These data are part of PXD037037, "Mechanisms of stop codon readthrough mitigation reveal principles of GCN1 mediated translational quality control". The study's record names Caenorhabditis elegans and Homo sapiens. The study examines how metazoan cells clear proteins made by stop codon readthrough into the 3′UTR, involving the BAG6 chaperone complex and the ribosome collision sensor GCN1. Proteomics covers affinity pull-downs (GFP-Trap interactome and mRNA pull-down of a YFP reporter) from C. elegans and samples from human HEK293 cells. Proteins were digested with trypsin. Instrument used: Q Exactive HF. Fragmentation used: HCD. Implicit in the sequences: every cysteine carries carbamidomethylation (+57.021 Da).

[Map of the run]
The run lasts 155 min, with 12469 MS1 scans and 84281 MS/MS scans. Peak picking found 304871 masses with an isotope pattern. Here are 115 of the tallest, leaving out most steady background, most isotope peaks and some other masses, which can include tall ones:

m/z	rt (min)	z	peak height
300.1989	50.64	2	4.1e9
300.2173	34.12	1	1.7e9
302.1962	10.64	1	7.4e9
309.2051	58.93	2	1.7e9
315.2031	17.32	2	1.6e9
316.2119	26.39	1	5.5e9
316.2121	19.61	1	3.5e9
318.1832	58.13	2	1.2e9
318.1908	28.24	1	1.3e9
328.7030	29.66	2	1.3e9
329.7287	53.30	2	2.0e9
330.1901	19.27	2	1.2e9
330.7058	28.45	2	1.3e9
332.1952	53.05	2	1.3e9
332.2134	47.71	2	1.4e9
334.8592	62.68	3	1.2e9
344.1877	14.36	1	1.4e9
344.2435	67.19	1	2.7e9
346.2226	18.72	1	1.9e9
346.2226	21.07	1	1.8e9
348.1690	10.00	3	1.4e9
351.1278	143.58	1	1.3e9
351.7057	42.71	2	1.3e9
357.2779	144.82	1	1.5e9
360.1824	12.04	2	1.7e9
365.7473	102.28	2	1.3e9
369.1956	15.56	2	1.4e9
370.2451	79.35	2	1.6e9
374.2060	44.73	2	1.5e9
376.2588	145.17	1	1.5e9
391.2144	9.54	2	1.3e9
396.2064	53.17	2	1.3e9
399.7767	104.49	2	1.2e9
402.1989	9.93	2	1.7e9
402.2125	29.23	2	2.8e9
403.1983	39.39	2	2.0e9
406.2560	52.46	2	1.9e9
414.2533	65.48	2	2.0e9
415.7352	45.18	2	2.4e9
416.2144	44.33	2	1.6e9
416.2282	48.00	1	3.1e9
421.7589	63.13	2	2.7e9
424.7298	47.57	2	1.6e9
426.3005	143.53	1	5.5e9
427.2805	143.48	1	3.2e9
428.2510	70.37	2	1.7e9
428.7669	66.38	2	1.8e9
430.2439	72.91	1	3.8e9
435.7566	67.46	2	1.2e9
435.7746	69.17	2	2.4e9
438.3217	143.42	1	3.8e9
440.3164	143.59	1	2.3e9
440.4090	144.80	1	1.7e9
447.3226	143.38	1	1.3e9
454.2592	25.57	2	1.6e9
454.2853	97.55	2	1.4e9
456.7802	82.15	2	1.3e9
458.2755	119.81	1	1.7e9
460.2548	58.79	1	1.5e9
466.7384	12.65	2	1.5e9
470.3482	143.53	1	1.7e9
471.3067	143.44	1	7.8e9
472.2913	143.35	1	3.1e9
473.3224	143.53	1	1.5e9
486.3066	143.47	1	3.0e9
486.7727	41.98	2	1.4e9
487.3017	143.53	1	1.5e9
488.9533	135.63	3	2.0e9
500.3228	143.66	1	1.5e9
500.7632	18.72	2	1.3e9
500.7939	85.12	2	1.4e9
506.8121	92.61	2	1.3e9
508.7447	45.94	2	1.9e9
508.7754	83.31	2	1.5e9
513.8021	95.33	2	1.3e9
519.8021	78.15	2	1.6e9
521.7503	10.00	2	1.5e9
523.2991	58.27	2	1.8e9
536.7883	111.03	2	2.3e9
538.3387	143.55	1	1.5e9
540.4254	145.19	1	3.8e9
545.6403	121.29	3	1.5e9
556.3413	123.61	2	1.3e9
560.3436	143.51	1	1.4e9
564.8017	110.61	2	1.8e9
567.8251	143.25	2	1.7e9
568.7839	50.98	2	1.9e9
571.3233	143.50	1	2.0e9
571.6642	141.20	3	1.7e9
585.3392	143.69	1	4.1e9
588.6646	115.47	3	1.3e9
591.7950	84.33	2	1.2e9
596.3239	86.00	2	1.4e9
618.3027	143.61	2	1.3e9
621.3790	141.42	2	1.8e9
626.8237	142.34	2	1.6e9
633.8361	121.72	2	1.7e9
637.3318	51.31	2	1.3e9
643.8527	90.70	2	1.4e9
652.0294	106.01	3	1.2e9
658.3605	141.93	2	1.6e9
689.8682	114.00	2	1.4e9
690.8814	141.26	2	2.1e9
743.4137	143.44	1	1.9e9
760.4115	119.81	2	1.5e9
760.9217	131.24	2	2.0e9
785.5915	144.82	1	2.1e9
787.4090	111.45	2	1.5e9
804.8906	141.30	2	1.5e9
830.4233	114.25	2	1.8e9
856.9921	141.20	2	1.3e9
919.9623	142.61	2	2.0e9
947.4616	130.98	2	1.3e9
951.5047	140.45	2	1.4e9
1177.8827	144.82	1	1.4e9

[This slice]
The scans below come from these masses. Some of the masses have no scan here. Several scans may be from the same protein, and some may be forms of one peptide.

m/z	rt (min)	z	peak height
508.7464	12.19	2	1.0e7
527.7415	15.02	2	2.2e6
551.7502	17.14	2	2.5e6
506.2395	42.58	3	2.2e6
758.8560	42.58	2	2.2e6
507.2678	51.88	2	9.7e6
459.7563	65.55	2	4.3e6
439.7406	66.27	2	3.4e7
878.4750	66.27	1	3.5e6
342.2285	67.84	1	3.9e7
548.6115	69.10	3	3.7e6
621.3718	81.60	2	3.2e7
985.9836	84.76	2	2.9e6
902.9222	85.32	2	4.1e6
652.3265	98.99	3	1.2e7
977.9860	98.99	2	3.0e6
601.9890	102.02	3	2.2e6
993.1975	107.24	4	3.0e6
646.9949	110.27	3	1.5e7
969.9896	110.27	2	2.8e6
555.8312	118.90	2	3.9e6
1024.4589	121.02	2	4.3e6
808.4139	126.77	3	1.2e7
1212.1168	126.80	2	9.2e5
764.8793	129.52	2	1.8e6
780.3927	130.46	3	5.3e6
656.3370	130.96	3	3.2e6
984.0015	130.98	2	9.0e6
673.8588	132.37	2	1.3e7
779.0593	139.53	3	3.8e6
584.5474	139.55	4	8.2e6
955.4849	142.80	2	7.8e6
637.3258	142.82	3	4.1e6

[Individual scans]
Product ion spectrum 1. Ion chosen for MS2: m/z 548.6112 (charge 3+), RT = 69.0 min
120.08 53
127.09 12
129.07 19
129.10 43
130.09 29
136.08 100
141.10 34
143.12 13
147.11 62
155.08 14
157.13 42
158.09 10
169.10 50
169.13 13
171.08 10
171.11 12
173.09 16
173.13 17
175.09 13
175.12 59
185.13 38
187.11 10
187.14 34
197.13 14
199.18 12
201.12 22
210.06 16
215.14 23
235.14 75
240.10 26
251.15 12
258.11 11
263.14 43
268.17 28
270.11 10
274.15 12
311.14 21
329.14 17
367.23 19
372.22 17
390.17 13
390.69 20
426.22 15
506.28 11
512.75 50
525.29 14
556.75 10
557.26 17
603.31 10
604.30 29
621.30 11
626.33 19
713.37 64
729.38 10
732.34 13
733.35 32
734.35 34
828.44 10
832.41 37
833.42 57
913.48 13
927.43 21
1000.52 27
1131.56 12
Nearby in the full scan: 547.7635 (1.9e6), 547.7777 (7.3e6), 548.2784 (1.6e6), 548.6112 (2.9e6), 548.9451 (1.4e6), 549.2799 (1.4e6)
Peak labels:
mz,ion
157.13,a2
158.09,y1-NH3
175.12,y1
185.13,b2
426.22,y3
525.29,y4
626.33,y5
713.37,y6
913.48,y8
1000.52,y9
1131.56,y10
Possible sequences:
- LAEQAMSSISTVNHR [99%]
From: DUF389 domain membrane protein (CELE_K06A5.2, O44551)

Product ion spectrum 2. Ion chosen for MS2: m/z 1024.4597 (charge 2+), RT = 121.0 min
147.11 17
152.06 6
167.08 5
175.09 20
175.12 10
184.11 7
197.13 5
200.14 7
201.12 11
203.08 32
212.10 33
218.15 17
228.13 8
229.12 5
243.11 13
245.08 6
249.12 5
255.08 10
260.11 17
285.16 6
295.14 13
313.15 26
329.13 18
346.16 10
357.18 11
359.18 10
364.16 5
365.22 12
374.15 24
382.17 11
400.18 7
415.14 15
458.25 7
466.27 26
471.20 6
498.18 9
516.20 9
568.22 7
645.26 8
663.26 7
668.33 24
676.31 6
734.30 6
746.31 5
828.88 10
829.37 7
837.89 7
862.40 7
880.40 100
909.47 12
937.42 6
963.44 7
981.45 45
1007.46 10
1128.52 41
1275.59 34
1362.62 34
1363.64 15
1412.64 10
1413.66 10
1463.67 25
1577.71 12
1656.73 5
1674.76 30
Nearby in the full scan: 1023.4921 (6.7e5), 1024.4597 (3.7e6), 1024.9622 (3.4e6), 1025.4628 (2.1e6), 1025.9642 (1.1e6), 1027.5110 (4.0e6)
Peak labels:
mz,ion
147.11,y1
175.09,a2
184.11,int NP-CO
200.14,y2-H2O
201.12,y2-NH3
203.08,b2
212.10,int NP
218.15,y2
243.11,int AGN
249.12,int FT
260.11,b3
295.14,int PNT-H2O
313.15,int PNT
346.16,a4
365.22,y3
374.15,b4
400.18,int PNTS
415.14,int PDSD
466.27,y4
471.20,b5
568.22,b6-NH3
663.26,int PDSDTF
668.33,y6
828.88,y15-H2O²⁺
829.37,y15-NH3²⁺
837.89,y15²⁺
862.40,y8-H2O
880.40,y8
963.44,y9-H2O
981.45,y9
1128.52,y10
1275.59,y11
1362.62,y12
1463.67,y13
1577.71,y14
1674.76,y15
Possible sequences:
- MAGNPNTSFFTPDSDTFAK [99%]
From: Putative steroid dehydrogenase 1 (stdh-1, Q17703)

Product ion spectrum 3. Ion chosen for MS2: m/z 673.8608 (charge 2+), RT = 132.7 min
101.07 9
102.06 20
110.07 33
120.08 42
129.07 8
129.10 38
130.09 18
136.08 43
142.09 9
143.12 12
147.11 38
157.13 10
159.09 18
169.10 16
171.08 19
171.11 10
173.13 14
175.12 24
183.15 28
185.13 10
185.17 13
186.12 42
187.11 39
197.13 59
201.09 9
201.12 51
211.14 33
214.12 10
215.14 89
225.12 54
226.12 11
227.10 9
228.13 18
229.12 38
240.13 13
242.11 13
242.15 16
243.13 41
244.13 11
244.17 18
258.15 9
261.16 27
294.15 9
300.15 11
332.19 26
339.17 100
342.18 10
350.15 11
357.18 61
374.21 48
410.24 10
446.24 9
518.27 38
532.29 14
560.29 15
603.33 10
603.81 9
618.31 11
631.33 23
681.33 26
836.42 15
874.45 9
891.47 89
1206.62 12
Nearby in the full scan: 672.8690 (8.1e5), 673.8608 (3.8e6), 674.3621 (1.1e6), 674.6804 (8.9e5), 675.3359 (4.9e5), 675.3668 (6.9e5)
Peak labels:
mz,ion
102.06,a1
129.10,y1-H2O
130.09,y1-NH3
136.08,Imm-Y
147.11,y1
159.09,Imm-W
183.15,int PL-CO
186.12,int NV-CO
197.13,int VP
211.14,int PL
214.12,int NV
215.14,a2
225.12,b2-H2O
228.13,int LN
243.13,b2
244.13,y2-NH3
261.16,y2
332.19,y3
339.17,b3-H2O
350.15,int YW
357.18,b3
374.21,int PLY
446.24,y7²⁺
518.27,y4
631.33,int PLYWA
681.33,y5
874.45,y7-NH3
891.47,y7
Possible sequences:
- ELNVPLYWANK [99%]
From: UPF0506 domain-containing protein (nssp-60, Q19147)

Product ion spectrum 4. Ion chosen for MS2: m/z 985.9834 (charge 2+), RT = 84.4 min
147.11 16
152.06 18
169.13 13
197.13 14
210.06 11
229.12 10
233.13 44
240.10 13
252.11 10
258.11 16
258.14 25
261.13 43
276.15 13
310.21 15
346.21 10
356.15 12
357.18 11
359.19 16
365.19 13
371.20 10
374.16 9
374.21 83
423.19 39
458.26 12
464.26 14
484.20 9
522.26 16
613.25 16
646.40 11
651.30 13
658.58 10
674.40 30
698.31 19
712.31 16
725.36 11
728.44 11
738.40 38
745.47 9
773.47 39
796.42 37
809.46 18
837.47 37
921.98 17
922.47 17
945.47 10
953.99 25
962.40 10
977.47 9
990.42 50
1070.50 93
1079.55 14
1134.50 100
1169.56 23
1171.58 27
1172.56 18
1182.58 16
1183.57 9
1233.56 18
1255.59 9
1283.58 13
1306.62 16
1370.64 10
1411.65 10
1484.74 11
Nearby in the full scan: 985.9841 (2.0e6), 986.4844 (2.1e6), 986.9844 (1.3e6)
Peak labels:
mz,ion
147.11,y1
197.13,b2-CH4SO
233.13,a2
258.14,y2-H2O
261.13,b2
276.15,y2
310.21,b3-CH4SO
346.21,a3
356.15,int PEE
357.18,int QEV
359.19,y3-CH4SO
365.19,int LNH
374.21,b3
423.19,y3
458.26,y4-CH4SO
464.26,int LNHV
484.20,int PEEQ
522.26,y4
613.25,int PEEQE
651.30,y5
674.40,b6-CH4SO
712.31,int PEEQEV
725.36,b12²⁺
738.40,b6
773.47,b7-CH4SO
837.47,b7
953.99,parent-CH4SO²⁺
977.47,parent-NH3²⁺
1070.50,y9-CH4SO
1134.50,y9
1169.56,y10-CH4SO
1233.56,y10
1370.64,y11
Possible sequences:
- M(+15.99)LILNHVPEEQEVM(+15.99)EK [99%]
From: Saposin B-type domain-containing protein (spp-13, O17387)

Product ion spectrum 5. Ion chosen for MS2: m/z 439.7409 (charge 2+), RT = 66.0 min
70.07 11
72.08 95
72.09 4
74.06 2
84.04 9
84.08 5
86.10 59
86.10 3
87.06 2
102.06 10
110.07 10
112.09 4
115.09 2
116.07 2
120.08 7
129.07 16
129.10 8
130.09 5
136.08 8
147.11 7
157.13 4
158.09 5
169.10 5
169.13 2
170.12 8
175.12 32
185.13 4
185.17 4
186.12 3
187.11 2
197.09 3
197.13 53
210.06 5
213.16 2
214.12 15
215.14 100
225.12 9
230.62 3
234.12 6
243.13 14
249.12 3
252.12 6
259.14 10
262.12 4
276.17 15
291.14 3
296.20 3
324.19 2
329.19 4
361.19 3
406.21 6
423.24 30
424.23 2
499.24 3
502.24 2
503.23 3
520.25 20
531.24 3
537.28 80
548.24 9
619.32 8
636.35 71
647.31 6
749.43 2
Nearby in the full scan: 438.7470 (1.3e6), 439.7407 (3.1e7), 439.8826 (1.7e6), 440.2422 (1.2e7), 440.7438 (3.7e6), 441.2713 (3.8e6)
Peak labels:
mz,ion
72.08,Imm-V
74.06,Imm-T
84.04,Imm-E-H2O
86.10,Imm-L/I
87.06,Imm-N
102.06,a1
112.09,Imm-R-NH3
120.08,Imm-F
158.09,y1-NH3
175.12,y1
185.17,int IV-CO
186.12,int VN-CO
213.16,int IV
214.12,int VN
215.14,a2
225.12,b2-H2O
234.12,int NF-CO
243.13,b2
249.12,int FT
259.14,y2-NH3
262.12,int NF
276.17,y2
324.19,b3-H2O
361.19,int VNF
406.21,y3-NH3
423.24,y3
520.25,y4-NH3
537.28,y4
619.32,y5-NH3
636.35,y5
749.43,y6
Possible sequences:
- EIVNFTR [99%]
From: Saposin B-type domain-containing protein (spp-13, O17387)

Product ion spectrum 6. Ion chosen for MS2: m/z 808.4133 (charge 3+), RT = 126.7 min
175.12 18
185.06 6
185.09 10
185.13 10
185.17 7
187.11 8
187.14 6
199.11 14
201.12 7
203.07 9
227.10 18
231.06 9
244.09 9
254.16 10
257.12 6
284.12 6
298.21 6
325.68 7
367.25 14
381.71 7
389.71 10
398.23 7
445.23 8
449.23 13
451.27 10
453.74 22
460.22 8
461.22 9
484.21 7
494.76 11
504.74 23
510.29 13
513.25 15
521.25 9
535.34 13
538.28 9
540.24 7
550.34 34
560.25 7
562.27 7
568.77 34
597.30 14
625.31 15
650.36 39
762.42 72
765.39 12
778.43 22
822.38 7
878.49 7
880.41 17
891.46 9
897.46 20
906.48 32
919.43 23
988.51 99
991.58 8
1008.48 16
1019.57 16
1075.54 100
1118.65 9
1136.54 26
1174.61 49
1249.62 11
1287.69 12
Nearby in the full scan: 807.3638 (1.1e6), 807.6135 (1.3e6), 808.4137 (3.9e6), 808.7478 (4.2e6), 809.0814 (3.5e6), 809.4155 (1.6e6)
Peak labels:
mz,ion
175.12,y1
185.09,int SP
187.11,int VS
199.11,int PE-CO
203.07,a2
227.10,int PE
231.06,b2
244.09,int DQ
254.16,int PR
257.12,int QQ
284.12,int PAD
367.25,int PRL
381.71,y6²⁺
451.27,y3
484.21,b4
494.76,y8²⁺
504.74,b9²⁺
535.34,int PRLPA
538.28,y9²⁺
540.24,int PADQQ
550.34,y4
560.25,b10-NH3²⁺
568.77,b10²⁺
597.30,b5
625.31,b11²⁺
650.36,int PRLPAD
762.42,y6
765.39,b7
880.41,b8
891.46,y7
988.51,y8
1008.48,b9
1075.54,y9
1136.54,b10
1174.61,y10
1249.62,b11
1287.69,y11
Possible sequences:
- DDPRLPADQQLVSPEPDVYIR [99%]
From: Protein phosphatase ppm-1.A (ppm-1.A, Q19775)

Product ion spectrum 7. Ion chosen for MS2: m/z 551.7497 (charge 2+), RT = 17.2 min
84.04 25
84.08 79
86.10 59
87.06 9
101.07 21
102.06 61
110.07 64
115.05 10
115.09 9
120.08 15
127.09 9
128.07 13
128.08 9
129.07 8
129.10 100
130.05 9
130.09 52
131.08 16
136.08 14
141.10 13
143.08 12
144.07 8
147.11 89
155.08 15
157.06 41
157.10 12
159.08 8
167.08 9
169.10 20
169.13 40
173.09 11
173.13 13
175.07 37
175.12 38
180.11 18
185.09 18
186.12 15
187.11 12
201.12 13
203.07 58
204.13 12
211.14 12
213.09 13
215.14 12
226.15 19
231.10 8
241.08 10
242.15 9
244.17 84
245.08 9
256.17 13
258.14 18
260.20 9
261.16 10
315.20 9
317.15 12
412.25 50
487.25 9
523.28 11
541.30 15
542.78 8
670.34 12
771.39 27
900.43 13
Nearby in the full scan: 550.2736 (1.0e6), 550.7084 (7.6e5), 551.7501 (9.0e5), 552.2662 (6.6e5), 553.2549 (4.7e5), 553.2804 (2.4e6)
Peak labels:
mz,ion
84.04,Imm-E-H2O
84.08,Imm-K-NH3
102.06,Imm-E
129.10,y1-H2O
130.09,y1-NH3
147.11,y1
175.07,a2
203.07,b2
226.15,y2-H2O
244.17,y2
315.20,y3
412.25,y4
523.28,y5-H2O
541.30,y5
670.34,y6
771.39,y7
900.43,y8
Possible sequences:
- SDETEEPAPK [99%]
From: RRM domain-containing protein (rbd-1, Q9XU67)

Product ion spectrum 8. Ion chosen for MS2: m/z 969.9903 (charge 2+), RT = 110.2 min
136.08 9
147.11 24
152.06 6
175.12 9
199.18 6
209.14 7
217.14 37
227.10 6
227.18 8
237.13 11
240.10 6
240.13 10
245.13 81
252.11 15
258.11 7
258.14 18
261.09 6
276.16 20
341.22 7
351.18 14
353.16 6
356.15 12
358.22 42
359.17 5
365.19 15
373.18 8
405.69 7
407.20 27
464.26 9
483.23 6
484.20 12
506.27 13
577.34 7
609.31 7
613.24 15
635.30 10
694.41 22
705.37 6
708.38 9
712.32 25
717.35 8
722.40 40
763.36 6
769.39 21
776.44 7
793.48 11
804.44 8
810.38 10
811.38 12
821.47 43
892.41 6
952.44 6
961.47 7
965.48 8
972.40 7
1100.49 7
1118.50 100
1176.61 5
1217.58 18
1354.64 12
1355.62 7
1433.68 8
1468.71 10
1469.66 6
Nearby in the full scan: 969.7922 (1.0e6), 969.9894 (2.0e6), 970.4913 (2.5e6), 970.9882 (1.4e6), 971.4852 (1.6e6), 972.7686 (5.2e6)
Peak labels:
mz,ion
147.11,y1
199.18,int LI-CO
209.14,int HV-CO
217.14,a2
227.10,int PE
227.18,int LI
237.13,int HV
240.10,int EQ-H2O
245.13,b2
252.11,int NH
258.11,int EQ
258.14,y2-H2O
261.09,int ME
276.16,y2
341.22,int ILN
351.18,int NHV
356.15,int PEE
358.22,b3
365.19,int LNH
407.20,y3
464.26,int LNHV
484.20,int PEEQ
506.27,y4
613.24,int PEEQE
635.30,y5
694.41,a6
705.37,b6-NH3
712.32,int PEEQEV
717.35,b12²⁺
722.40,b6
763.36,y6
804.44,b7-NH3
821.47,b7
892.41,y7
961.47,parent-NH3²⁺
1100.49,y9-H2O
1118.50,y9
1176.61,b10
1217.58,y10
1354.64,y11
Possible sequences:
- MLILNHVPEEQEVMEK [99%]
From: Saposin B-type domain-containing protein (spp-13, O17387)

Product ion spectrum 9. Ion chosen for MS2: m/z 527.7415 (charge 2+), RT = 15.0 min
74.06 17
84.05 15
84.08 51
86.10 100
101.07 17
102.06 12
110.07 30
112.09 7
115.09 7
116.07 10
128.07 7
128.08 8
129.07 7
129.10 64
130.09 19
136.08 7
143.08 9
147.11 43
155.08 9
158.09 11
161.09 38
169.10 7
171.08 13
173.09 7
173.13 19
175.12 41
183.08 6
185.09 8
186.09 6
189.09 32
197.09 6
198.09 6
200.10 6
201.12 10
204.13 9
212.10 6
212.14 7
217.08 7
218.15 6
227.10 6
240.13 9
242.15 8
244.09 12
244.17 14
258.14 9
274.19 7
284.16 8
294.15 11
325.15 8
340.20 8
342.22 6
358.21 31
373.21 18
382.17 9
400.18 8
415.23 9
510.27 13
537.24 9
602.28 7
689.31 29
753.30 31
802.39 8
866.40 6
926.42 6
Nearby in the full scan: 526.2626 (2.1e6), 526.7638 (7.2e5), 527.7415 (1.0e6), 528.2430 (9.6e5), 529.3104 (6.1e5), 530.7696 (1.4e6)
Peak labels:
mz,ion
74.06,a1
84.05,Imm-E-H2O
84.08,Imm-K-NH3
86.10,Imm-L/I
101.07,Imm-Q
102.06,Imm-E
129.10,y1-H2O
130.09,y1-NH3
147.11,y1
161.09,a2
171.08,b2-H2O
189.09,b2
284.16,b3-H2O
294.15,y2
358.21,y3-CH4SO
537.24,y4
689.31,y6-CH4SO
753.30,y6
802.39,y7-CH4SO
866.40,y7
Possible sequences:
- TSISEDQM(+15.99)K [99%]
From: Tudor domain-containing protein (ekl-1, Q19731)

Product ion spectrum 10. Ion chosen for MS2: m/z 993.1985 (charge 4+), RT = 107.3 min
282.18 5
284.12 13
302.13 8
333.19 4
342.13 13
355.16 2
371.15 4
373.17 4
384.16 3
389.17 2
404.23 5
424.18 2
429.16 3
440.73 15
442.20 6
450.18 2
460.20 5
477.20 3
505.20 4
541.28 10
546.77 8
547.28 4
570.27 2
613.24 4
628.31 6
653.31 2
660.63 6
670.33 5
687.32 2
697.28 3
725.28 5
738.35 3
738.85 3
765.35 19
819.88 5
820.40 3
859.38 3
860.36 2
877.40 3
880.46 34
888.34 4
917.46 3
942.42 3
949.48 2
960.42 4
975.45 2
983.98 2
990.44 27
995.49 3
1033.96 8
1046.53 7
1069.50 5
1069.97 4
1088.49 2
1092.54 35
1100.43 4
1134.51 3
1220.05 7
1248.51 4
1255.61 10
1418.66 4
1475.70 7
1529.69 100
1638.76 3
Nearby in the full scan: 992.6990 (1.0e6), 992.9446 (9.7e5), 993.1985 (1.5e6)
Peak labels: nothing assigned
Possible sequences: unknown

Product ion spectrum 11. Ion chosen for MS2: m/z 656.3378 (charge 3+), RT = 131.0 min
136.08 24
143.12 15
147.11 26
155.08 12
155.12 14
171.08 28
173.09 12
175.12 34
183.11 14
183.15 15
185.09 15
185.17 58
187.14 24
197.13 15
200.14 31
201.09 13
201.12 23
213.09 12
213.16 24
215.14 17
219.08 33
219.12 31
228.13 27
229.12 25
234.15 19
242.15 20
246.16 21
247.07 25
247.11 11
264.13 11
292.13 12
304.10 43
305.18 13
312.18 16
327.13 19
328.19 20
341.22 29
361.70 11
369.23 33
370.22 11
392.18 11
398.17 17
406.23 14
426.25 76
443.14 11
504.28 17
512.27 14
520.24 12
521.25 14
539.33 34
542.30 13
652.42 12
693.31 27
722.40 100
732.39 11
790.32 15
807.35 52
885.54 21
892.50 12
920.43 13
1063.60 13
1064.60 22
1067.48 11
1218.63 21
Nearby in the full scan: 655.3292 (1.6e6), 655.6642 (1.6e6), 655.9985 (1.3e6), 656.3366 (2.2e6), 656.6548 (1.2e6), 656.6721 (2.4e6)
Peak labels:
mz,ion
136.08,Imm-Y
147.11,y1
185.17,a2
213.16,b2
234.15,y2
305.18,y3
341.22,b3
392.18,int YID
406.23,y4
504.28,b4
521.25,y5
693.31,y7
732.39,b6
790.32,y8-NH3
807.35,y8
920.43,y9
Possible sequences:
- VIQYIDLTTLNGDDTASK [99%]
From: Putative deoxyribose-phosphate aldolase (F09E5.3, Q19264)

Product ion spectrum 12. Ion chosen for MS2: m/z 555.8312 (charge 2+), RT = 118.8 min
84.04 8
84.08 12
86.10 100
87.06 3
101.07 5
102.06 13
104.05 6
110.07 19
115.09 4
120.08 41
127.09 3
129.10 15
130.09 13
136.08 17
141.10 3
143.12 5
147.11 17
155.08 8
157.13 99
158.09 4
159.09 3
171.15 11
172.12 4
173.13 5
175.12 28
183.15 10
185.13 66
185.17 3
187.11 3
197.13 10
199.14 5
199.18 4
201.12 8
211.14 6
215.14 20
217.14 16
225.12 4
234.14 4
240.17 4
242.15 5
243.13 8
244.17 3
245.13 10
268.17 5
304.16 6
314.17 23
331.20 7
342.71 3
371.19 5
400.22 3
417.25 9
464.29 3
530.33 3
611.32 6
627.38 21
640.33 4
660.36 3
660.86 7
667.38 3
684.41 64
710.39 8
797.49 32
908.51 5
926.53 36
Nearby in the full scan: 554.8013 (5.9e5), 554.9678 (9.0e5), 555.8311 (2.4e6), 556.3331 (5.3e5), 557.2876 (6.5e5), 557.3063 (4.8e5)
Peak labels:
mz,ion
84.04,Imm-E-H2O
86.10,Imm-L/I
102.06,Imm-E
127.09,int GP-CO
155.08,int GP
157.13,a2
158.09,y1-NH3
175.12,y1
183.15,int PI-CO
185.13,b2
211.14,int PI
215.14,int IE-CO
225.12,int IE-H2O
243.13,int IE
268.17,int IGP
304.16,y2
342.71,y6²⁺
400.22,y3-NH3
417.25,y3
530.33,y4
627.38,y5
667.38,y6-NH3
684.41,y6
797.49,y7
908.51,y8-H2O
926.53,y8
Possible sequences:
- AIEIGPILER [99%]
From: Tudor domain-containing protein (ekl-1, Q19731)

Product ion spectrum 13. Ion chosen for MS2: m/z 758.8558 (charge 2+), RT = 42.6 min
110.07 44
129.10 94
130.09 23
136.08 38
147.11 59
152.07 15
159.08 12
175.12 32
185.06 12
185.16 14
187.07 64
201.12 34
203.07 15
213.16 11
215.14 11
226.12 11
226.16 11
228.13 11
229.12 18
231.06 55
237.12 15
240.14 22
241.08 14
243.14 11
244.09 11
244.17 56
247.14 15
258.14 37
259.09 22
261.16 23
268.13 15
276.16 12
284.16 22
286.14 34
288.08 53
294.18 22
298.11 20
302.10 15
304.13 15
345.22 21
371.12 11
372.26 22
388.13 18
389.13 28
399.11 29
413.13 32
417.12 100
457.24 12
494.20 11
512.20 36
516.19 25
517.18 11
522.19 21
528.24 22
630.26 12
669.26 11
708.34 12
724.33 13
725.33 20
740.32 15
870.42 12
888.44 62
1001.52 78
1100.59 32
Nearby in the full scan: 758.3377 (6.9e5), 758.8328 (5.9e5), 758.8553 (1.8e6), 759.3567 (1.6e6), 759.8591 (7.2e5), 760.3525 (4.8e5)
Peak labels:
mz,ion
129.10,y1-H2O
130.09,y1-NH3
147.11,y1
203.07,a2
226.16,y2-H2O
231.06,b2
244.17,y2
268.13,int GEV-H2O
286.14,int GEV
288.08,b3
302.10,int DGE
372.26,y3
388.13,int EEE
389.13,a4
399.11,b4-H2O
417.12,b4
516.19,b5
870.42,y7-H2O
888.44,y7
1001.52,y8
1100.59,y9
Possible sequences:
- DDGEVIEEEEKPK [99%]
From: RRM domain-containing protein (rbd-1, Q9XU67)

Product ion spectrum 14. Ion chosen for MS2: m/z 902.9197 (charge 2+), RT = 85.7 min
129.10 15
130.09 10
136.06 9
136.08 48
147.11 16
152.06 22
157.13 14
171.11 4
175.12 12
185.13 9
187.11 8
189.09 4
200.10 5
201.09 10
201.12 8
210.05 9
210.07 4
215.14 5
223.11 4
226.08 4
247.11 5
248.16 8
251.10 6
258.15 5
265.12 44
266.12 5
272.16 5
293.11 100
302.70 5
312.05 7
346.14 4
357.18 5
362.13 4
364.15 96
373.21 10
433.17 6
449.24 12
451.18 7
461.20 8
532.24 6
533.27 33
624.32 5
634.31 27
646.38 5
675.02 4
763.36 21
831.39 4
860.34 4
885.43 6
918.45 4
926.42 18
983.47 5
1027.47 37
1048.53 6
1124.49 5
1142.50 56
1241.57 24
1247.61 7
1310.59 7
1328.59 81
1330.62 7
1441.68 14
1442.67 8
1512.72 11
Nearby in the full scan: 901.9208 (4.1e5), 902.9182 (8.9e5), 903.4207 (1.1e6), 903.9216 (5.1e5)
Peak labels:
mz,ion
136.08,Imm-Y
157.13,int AI-CO
175.12,y1
185.13,int AI
187.11,int SV
201.09,int EA
201.12,int IS
265.12,a2
272.16,int AIS
293.11,b2
346.14,b3-H2O
364.15,b3
533.27,y5
634.31,y6
763.36,y7
926.42,y8
1027.47,y9
1124.49,y10-H2O
1142.50,y10
1241.57,y11
1310.59,y12-H2O
1328.59,y12
1441.68,y13
1512.72,y14
Possible sequences:
- YEAISVDTYETPSSSR [99%]
From: JmjC domain-containing histone demethylation protein 1 (jhdm-1, Q95Q98)

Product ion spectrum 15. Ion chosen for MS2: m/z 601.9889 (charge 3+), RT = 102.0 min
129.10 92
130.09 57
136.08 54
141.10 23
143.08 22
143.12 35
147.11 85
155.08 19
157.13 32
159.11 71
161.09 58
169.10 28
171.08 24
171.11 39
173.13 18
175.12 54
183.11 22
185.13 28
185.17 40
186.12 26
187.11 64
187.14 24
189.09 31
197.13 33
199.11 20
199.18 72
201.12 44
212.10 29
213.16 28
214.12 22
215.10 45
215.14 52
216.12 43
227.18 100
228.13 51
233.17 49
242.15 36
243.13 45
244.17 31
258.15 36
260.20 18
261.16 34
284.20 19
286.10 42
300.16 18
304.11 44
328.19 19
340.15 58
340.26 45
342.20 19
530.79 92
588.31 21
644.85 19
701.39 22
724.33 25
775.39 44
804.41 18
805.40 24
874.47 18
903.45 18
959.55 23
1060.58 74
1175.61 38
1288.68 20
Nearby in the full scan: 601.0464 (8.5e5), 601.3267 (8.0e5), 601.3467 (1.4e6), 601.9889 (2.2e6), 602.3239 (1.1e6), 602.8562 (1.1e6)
Peak labels:
mz,ion
129.10,y1-H2O
130.09,y1-NH3
136.08,Imm-Y
147.11,y1
161.09,a2
171.08,b2-H2O
189.09,b2
258.15,y2-H2O
286.10,b3-H2O
304.11,b3
328.19,int DVL
342.20,int LLD
530.79,y9²⁺
588.31,y10²⁺
644.85,y11²⁺
701.39,y12²⁺
1060.58,y9
1175.61,y10
1288.68,y11
Possible sequences:
- TSDVLLDPYRPGTLEK [90%]
From: CaiB/baiF CoA-transferase family protein ZK892.4 (ZK892.4, Q09618)

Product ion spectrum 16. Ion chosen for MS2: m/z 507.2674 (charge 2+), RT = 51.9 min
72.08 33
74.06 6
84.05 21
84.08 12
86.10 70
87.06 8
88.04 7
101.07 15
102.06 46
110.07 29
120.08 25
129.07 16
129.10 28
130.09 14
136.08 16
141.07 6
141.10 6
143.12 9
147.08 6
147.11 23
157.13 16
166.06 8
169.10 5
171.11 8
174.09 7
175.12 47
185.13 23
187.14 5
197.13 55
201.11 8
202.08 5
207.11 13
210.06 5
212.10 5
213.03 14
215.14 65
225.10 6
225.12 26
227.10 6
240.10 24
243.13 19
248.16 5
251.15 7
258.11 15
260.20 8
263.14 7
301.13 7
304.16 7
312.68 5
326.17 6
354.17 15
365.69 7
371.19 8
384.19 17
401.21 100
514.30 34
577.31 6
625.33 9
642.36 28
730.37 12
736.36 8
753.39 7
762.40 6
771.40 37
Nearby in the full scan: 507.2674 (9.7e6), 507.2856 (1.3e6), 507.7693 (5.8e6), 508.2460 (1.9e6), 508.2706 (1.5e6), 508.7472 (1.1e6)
Peak labels:
mz,ion
84.05,Imm-E-H2O
86.10,Imm-L/I
101.07,Imm-Q
102.06,a1
175.12,y1
215.14,a2
225.12,b2-H2O
227.10,int PE
240.10,int EQ-H2O
243.13,b2
258.11,int EQ
304.16,y2
312.68,y5-H2O²⁺
354.17,b3-H2O
371.19,int LEQ
384.19,y3-NH3
401.21,y3
514.30,y4
625.33,y5-NH3
642.36,y5
753.39,y6-H2O
771.40,y6
Possible sequences:
- ELEQLPER [99%]
From: DUF389 domain membrane protein (CELE_K06A5.2, O44551)

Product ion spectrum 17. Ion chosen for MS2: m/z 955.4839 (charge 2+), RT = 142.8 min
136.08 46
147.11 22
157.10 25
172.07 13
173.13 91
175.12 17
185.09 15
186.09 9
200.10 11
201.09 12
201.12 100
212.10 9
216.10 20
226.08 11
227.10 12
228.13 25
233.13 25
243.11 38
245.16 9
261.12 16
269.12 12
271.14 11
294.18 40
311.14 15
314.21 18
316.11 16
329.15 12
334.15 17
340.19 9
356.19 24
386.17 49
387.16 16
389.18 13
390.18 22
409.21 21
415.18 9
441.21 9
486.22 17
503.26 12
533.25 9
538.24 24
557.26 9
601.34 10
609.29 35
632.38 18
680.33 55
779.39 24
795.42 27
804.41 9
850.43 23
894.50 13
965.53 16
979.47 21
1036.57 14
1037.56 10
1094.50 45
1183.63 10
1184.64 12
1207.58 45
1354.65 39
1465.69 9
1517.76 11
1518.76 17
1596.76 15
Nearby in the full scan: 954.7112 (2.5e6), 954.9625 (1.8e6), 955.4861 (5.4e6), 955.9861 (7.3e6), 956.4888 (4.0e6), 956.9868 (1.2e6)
Peak labels:
mz,ion
147.11,y1
173.13,a2
201.12,b2
228.13,int IN
243.11,int NQ
294.18,y2
314.21,b3
316.11,int DEA
356.19,int INQ
390.18,int NQF
409.21,y3
415.18,int DEAV
503.26,int INQF
609.29,y5
680.33,y6
779.39,y7
850.43,y8
979.47,y9
1094.50,y10
1207.58,y11
1354.65,y12
1465.69,y13-NH3
1596.76,y14
Possible sequences:
- TVINQFLDEAVAAEDFK [99%]
From: Protein phosphatase ppm-1.A (ppm-1.A, Q19775)

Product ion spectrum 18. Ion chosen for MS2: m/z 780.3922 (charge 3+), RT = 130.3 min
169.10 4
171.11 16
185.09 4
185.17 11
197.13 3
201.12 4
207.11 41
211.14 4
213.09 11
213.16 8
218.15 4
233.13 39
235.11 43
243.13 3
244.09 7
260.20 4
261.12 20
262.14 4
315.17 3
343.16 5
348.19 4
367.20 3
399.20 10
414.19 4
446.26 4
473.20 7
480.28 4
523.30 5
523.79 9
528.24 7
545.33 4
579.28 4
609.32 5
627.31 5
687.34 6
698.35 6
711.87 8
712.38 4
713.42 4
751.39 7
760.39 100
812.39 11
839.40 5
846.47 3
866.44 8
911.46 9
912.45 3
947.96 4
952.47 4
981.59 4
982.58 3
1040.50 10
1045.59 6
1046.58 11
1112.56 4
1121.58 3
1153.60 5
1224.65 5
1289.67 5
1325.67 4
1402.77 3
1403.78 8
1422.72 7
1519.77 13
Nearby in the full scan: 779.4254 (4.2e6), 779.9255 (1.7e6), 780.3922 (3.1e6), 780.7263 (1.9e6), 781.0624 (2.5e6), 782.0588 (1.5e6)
Peak labels:
mz,ion
171.11,int AV
185.09,int PD-CO
207.11,a2
211.14,int LP
213.09,int PD
233.13,int PY-CO
235.11,b2
243.13,int IE
261.12,int PY
262.14,y2
343.16,int EVN
348.19,b3
367.20,int PPTA
399.20,y3
473.20,int PYPD
480.28,int PPTAI
528.24,y4
579.28,int PDPPTA
609.32,int PPTAIE
627.31,y5
698.35,y6
711.87,y13²⁺
751.39,y14-H2O²⁺
760.39,y14²⁺
812.39,y7
866.44,y16²⁺
911.46,y8
947.96,y17²⁺
1040.50,y9
1153.60,y10
1325.67,y12
1422.72,y13
1519.77,y14
Possible sequences:
- AYLPYPDPPTAIEVNAVEHDK [99%]
From: Ig-like and fibronectin type-III domain-containing protein 2 (igdb-2, O18023)

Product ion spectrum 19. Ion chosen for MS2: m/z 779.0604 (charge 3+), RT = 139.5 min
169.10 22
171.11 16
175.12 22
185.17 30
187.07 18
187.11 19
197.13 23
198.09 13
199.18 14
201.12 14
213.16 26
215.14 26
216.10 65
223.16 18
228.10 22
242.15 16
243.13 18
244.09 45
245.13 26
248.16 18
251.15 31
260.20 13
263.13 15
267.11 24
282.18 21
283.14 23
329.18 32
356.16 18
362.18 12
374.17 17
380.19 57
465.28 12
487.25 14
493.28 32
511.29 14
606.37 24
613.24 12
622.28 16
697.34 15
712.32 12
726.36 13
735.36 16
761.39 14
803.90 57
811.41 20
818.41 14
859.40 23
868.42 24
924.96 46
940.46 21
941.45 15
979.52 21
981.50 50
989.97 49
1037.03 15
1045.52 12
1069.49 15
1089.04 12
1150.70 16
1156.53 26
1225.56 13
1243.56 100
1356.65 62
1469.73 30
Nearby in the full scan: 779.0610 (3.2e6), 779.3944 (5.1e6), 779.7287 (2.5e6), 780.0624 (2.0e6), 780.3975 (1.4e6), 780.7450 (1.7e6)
Peak labels:
mz,ion
198.09,int SQ-H2O
201.12,int IS
215.14,int LE-CO
216.10,int SQ
223.16,int HL-CO
228.10,b3-H2O
242.15,int QL
243.13,int LE
248.16,y2
251.15,int HL
267.11,int EH
329.18,int SQL
356.16,b4-H2O
362.18,int LEH-H2O
374.17,b4
380.19,int LEH
487.25,b5
493.28,int LLEH
622.28,y10²⁺
726.36,y12-H2O²⁺
735.36,y12²⁺
803.90,y13²⁺
811.41,y6
859.40,y14-H2O²⁺
868.42,y14²⁺
924.96,y15²⁺
940.46,y7
979.52,b9
981.50,y16²⁺
1037.03,y17-NH3²⁺
1045.52,y17²⁺
1069.49,y8
1089.04,y18²⁺
1156.53,y9
1225.56,y10-H2O
1243.56,y10
1356.65,y11
1469.73,y12
Possible sequences:
- ASSQLLEHLISSEEFREMTK [99%]
From: Protein phosphatase ppm-1.A (ppm-1.A, Q19775)

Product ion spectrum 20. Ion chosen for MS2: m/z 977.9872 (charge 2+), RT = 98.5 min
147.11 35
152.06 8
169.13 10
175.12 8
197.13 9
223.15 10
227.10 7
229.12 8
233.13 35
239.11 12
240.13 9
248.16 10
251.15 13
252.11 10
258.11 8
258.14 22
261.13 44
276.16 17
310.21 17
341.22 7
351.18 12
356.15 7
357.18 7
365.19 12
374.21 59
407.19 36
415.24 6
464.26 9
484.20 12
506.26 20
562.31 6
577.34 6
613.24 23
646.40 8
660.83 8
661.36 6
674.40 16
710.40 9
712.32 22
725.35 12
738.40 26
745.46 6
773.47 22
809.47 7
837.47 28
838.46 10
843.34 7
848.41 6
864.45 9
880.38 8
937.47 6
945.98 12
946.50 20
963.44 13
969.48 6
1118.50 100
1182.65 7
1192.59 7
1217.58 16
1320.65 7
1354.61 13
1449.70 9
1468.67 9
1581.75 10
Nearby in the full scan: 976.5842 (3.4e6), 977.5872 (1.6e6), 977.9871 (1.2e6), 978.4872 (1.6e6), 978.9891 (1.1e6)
Compared with scan 4, this peptide measures about 15.99 Da lighter. Recurring here: that scan's b2, b3, b6, b7, b12²⁺, y1 and y2. Moved by the same mass: that scan's y3 to 407.19, y4 to 506.26, y9 to 1118.50, y10 to 1217.58.
Peak labels:
mz,ion
147.11,y1
197.13,b2-CH4SO
227.10,int PE
229.12,int EV
233.13,a2
252.11,int NH
258.14,y2-H2O
261.13,b2
276.16,y2
310.21,b3-CH4SO
341.22,int ILN
351.18,int NHV
356.15,int PEE
357.18,int QEV
365.19,int LNH
374.21,b3
407.19,y3
464.26,int LNHV
484.20,int PEEQ
506.26,y4
613.24,int PEEQE
660.83,b11²⁺
674.40,b6-CH4SO
710.40,a6
712.32,int PEEQEV
725.35,b12²⁺
738.40,b6
773.47,b7-CH4SO
809.47,a7
837.47,b7
945.98,parent-CH4SO²⁺
969.48,parent-NH3²⁺
1118.50,y9
1192.59,b10
1217.58,y10
1320.65,b11
1449.70,b12
1468.67,y12
1581.75,y13
Possible sequences:
- M(+15.99)LILNHVPEEQEVMEK [99%]
From: Saposin B-type domain-containing protein (spp-13, O17387)

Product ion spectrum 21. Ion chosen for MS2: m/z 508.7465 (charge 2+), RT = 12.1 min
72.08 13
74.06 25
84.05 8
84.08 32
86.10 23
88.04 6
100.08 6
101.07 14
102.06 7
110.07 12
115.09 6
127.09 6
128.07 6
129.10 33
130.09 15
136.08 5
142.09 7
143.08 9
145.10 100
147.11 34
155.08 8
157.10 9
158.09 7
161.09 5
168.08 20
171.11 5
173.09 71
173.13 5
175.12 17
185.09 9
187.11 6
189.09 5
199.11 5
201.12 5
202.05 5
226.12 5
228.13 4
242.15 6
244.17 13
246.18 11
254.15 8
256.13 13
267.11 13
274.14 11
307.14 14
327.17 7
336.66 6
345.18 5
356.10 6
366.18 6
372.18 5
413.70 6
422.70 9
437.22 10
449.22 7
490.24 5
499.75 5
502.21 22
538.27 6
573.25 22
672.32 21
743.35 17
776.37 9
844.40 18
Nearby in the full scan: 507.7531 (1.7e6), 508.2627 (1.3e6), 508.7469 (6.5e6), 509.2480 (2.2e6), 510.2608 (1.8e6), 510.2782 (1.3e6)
Peak labels: nothing assigned
Possible sequences: not identified

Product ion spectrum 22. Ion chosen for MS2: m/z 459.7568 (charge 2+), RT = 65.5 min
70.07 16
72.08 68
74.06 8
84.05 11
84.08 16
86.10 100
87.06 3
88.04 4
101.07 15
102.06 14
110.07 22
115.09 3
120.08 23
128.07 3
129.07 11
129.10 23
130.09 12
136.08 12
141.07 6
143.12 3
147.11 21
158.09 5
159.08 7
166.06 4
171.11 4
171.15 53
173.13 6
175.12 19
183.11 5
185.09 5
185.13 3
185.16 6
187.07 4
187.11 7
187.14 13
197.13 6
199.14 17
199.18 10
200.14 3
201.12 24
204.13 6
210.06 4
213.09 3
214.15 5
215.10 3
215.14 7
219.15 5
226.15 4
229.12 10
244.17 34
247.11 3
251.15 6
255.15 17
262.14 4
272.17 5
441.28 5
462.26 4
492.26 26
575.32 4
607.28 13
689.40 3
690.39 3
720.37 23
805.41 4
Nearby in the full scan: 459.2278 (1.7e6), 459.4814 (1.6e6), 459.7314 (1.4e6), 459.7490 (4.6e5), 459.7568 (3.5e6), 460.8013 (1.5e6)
Peak labels:
mz,ion
70.07,Imm-P
72.08,Imm-V
86.10,Imm-L/I
88.04,Imm-D
136.08,Imm-Y
158.09,y1-NH3
171.15,a2
175.12,y1
199.14,b2
201.12,int LD-CO
229.12,int LD
255.15,y2-NH3
272.17,y2
492.26,y4
607.28,y5
720.37,y6
Possible sequences:
- VVLDGYPR [98%]
From: Probable adenylate kinase isoenzyme ZK673.2 (ZK673.2, Q09629)

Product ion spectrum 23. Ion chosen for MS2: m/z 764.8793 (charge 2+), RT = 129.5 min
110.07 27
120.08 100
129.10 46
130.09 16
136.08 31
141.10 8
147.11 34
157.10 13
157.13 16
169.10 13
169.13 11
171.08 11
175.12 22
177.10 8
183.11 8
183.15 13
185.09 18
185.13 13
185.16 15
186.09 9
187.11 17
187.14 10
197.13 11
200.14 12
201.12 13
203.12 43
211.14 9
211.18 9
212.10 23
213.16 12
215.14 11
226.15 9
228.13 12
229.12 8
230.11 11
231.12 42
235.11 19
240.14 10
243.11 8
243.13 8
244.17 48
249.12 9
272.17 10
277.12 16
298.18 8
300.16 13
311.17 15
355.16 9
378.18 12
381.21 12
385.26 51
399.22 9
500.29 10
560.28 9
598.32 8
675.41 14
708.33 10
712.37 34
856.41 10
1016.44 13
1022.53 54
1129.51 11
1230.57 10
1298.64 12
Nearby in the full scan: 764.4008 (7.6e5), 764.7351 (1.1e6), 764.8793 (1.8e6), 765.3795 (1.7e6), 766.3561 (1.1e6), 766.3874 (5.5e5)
Peak labels:
mz,ion
120.08,Imm-F
175.12,y1
203.12,a2
231.12,b2
311.17,int PNV
378.18,b3
385.26,y3
712.37,y6
1022.53,y9
1298.64,y11
Possible sequences:
- MVFEPNVPDDPLR [99%]
From: CRAL-TRIO domain-containing protein (unc-73, O61528)

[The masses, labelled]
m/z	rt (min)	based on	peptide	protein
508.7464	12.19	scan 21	not assigned	-
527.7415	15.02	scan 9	TSISEDQM(+15.99)K	ekl-1
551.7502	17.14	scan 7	SDETEEPAPK	rbd-1
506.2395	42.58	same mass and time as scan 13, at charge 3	DDGEVIEEEEKPK	rbd-1
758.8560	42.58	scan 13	DDGEVIEEEEKPK	rbd-1
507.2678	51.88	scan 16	ELEQLPER	DUF389 domain membrane protein (O44551)
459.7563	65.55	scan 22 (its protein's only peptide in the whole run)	VVLDGYPR	ZK673.2 (rests on one peptide)
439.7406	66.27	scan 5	EIVNFTR	spp-13
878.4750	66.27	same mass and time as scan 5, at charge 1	EIVNFTR	spp-13
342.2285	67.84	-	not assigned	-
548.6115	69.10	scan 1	LAEQAMSSISTVNHR	DUF389 domain membrane protein (O44551)
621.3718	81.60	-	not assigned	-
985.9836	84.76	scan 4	M(+15.99)LILNHVPEEQEVM(+15.99)EK	spp-13
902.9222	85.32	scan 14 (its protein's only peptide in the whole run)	YEAISVDTYETPSSSR	jhdm-1 (rests on one peptide)
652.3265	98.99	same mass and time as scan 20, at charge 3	M(+15.99)LILNHVPEEQEVMEK	spp-13
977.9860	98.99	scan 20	M(+15.99)LILNHVPEEQEVMEK	spp-13
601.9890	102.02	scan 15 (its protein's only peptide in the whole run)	TSDVLLDPYRPGTLEK	ZK892.4 (rests on one peptide)
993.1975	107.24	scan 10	not assigned	-
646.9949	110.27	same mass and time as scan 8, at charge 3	MLILNHVPEEQEVMEK	spp-13
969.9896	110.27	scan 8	MLILNHVPEEQEVMEK	spp-13
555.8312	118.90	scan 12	AIEIGPILER	ekl-1
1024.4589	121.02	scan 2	MAGNPNTSFFTPDSDTFAK	stdh-1
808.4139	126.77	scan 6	DDPRLPADQQLVSPEPDVYIR	ppm-1.A
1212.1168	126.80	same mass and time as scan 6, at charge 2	DDPRLPADQQLVSPEPDVYIR	ppm-1.A
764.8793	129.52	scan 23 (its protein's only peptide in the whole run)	MVFEPNVPDDPLR	unc-73 (rests on one peptide)
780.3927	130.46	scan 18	AYLPYPDPPTAIEVNAVEHDK	igdb-2
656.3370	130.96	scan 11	VIQYIDLTTLNGDDTASK	F09E5.3
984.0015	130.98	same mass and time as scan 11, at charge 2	VIQYIDLTTLNGDDTASK	F09E5.3
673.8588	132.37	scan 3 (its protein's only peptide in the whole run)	ELNVPLYWANK	nssp-60 (rests on one peptide)
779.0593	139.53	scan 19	ASSQLLEHLISSEEFREMTK	ppm-1.A
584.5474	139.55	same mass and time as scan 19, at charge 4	ASSQLLEHLISSEEFREMTK	ppm-1.A
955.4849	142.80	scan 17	TVINQFLDEAVAAEDFK	ppm-1.A
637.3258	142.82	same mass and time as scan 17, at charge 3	TVINQFLDEAVAAEDFK	ppm-1.A

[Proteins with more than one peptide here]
- Scans 1 and 16: 2 peptides of DUF389 domain membrane protein (CELE_K06A5.2, O44551). These scans cover residues 49-56 and 60-74 of its 332 residues.
- Scans 4, 5, 8 and 20: 2 peptides of Saposin B-type domain-containing protein (spp-13, O17387). These scans cover residues 58-80 of its 125 residues.
- Scans 6, 17 and 19: 3 peptides of Protein phosphatase ppm-1.A (ppm-1.A, Q19775). These scans cover residues 156-175, 294-314 and 404-420 of its 468 residues.
- Scans 7 and 13: 2 peptides of RRM domain-containing protein (rbd-1, Q9XU67). These scans cover residues 115-124 and 606-618 of its 872 residues.
- Scans 9 and 12: 2 peptides of Tudor domain-containing protein (ekl-1, Q19731). These scans cover residues 234-243 and 289-297 of its 606 residues.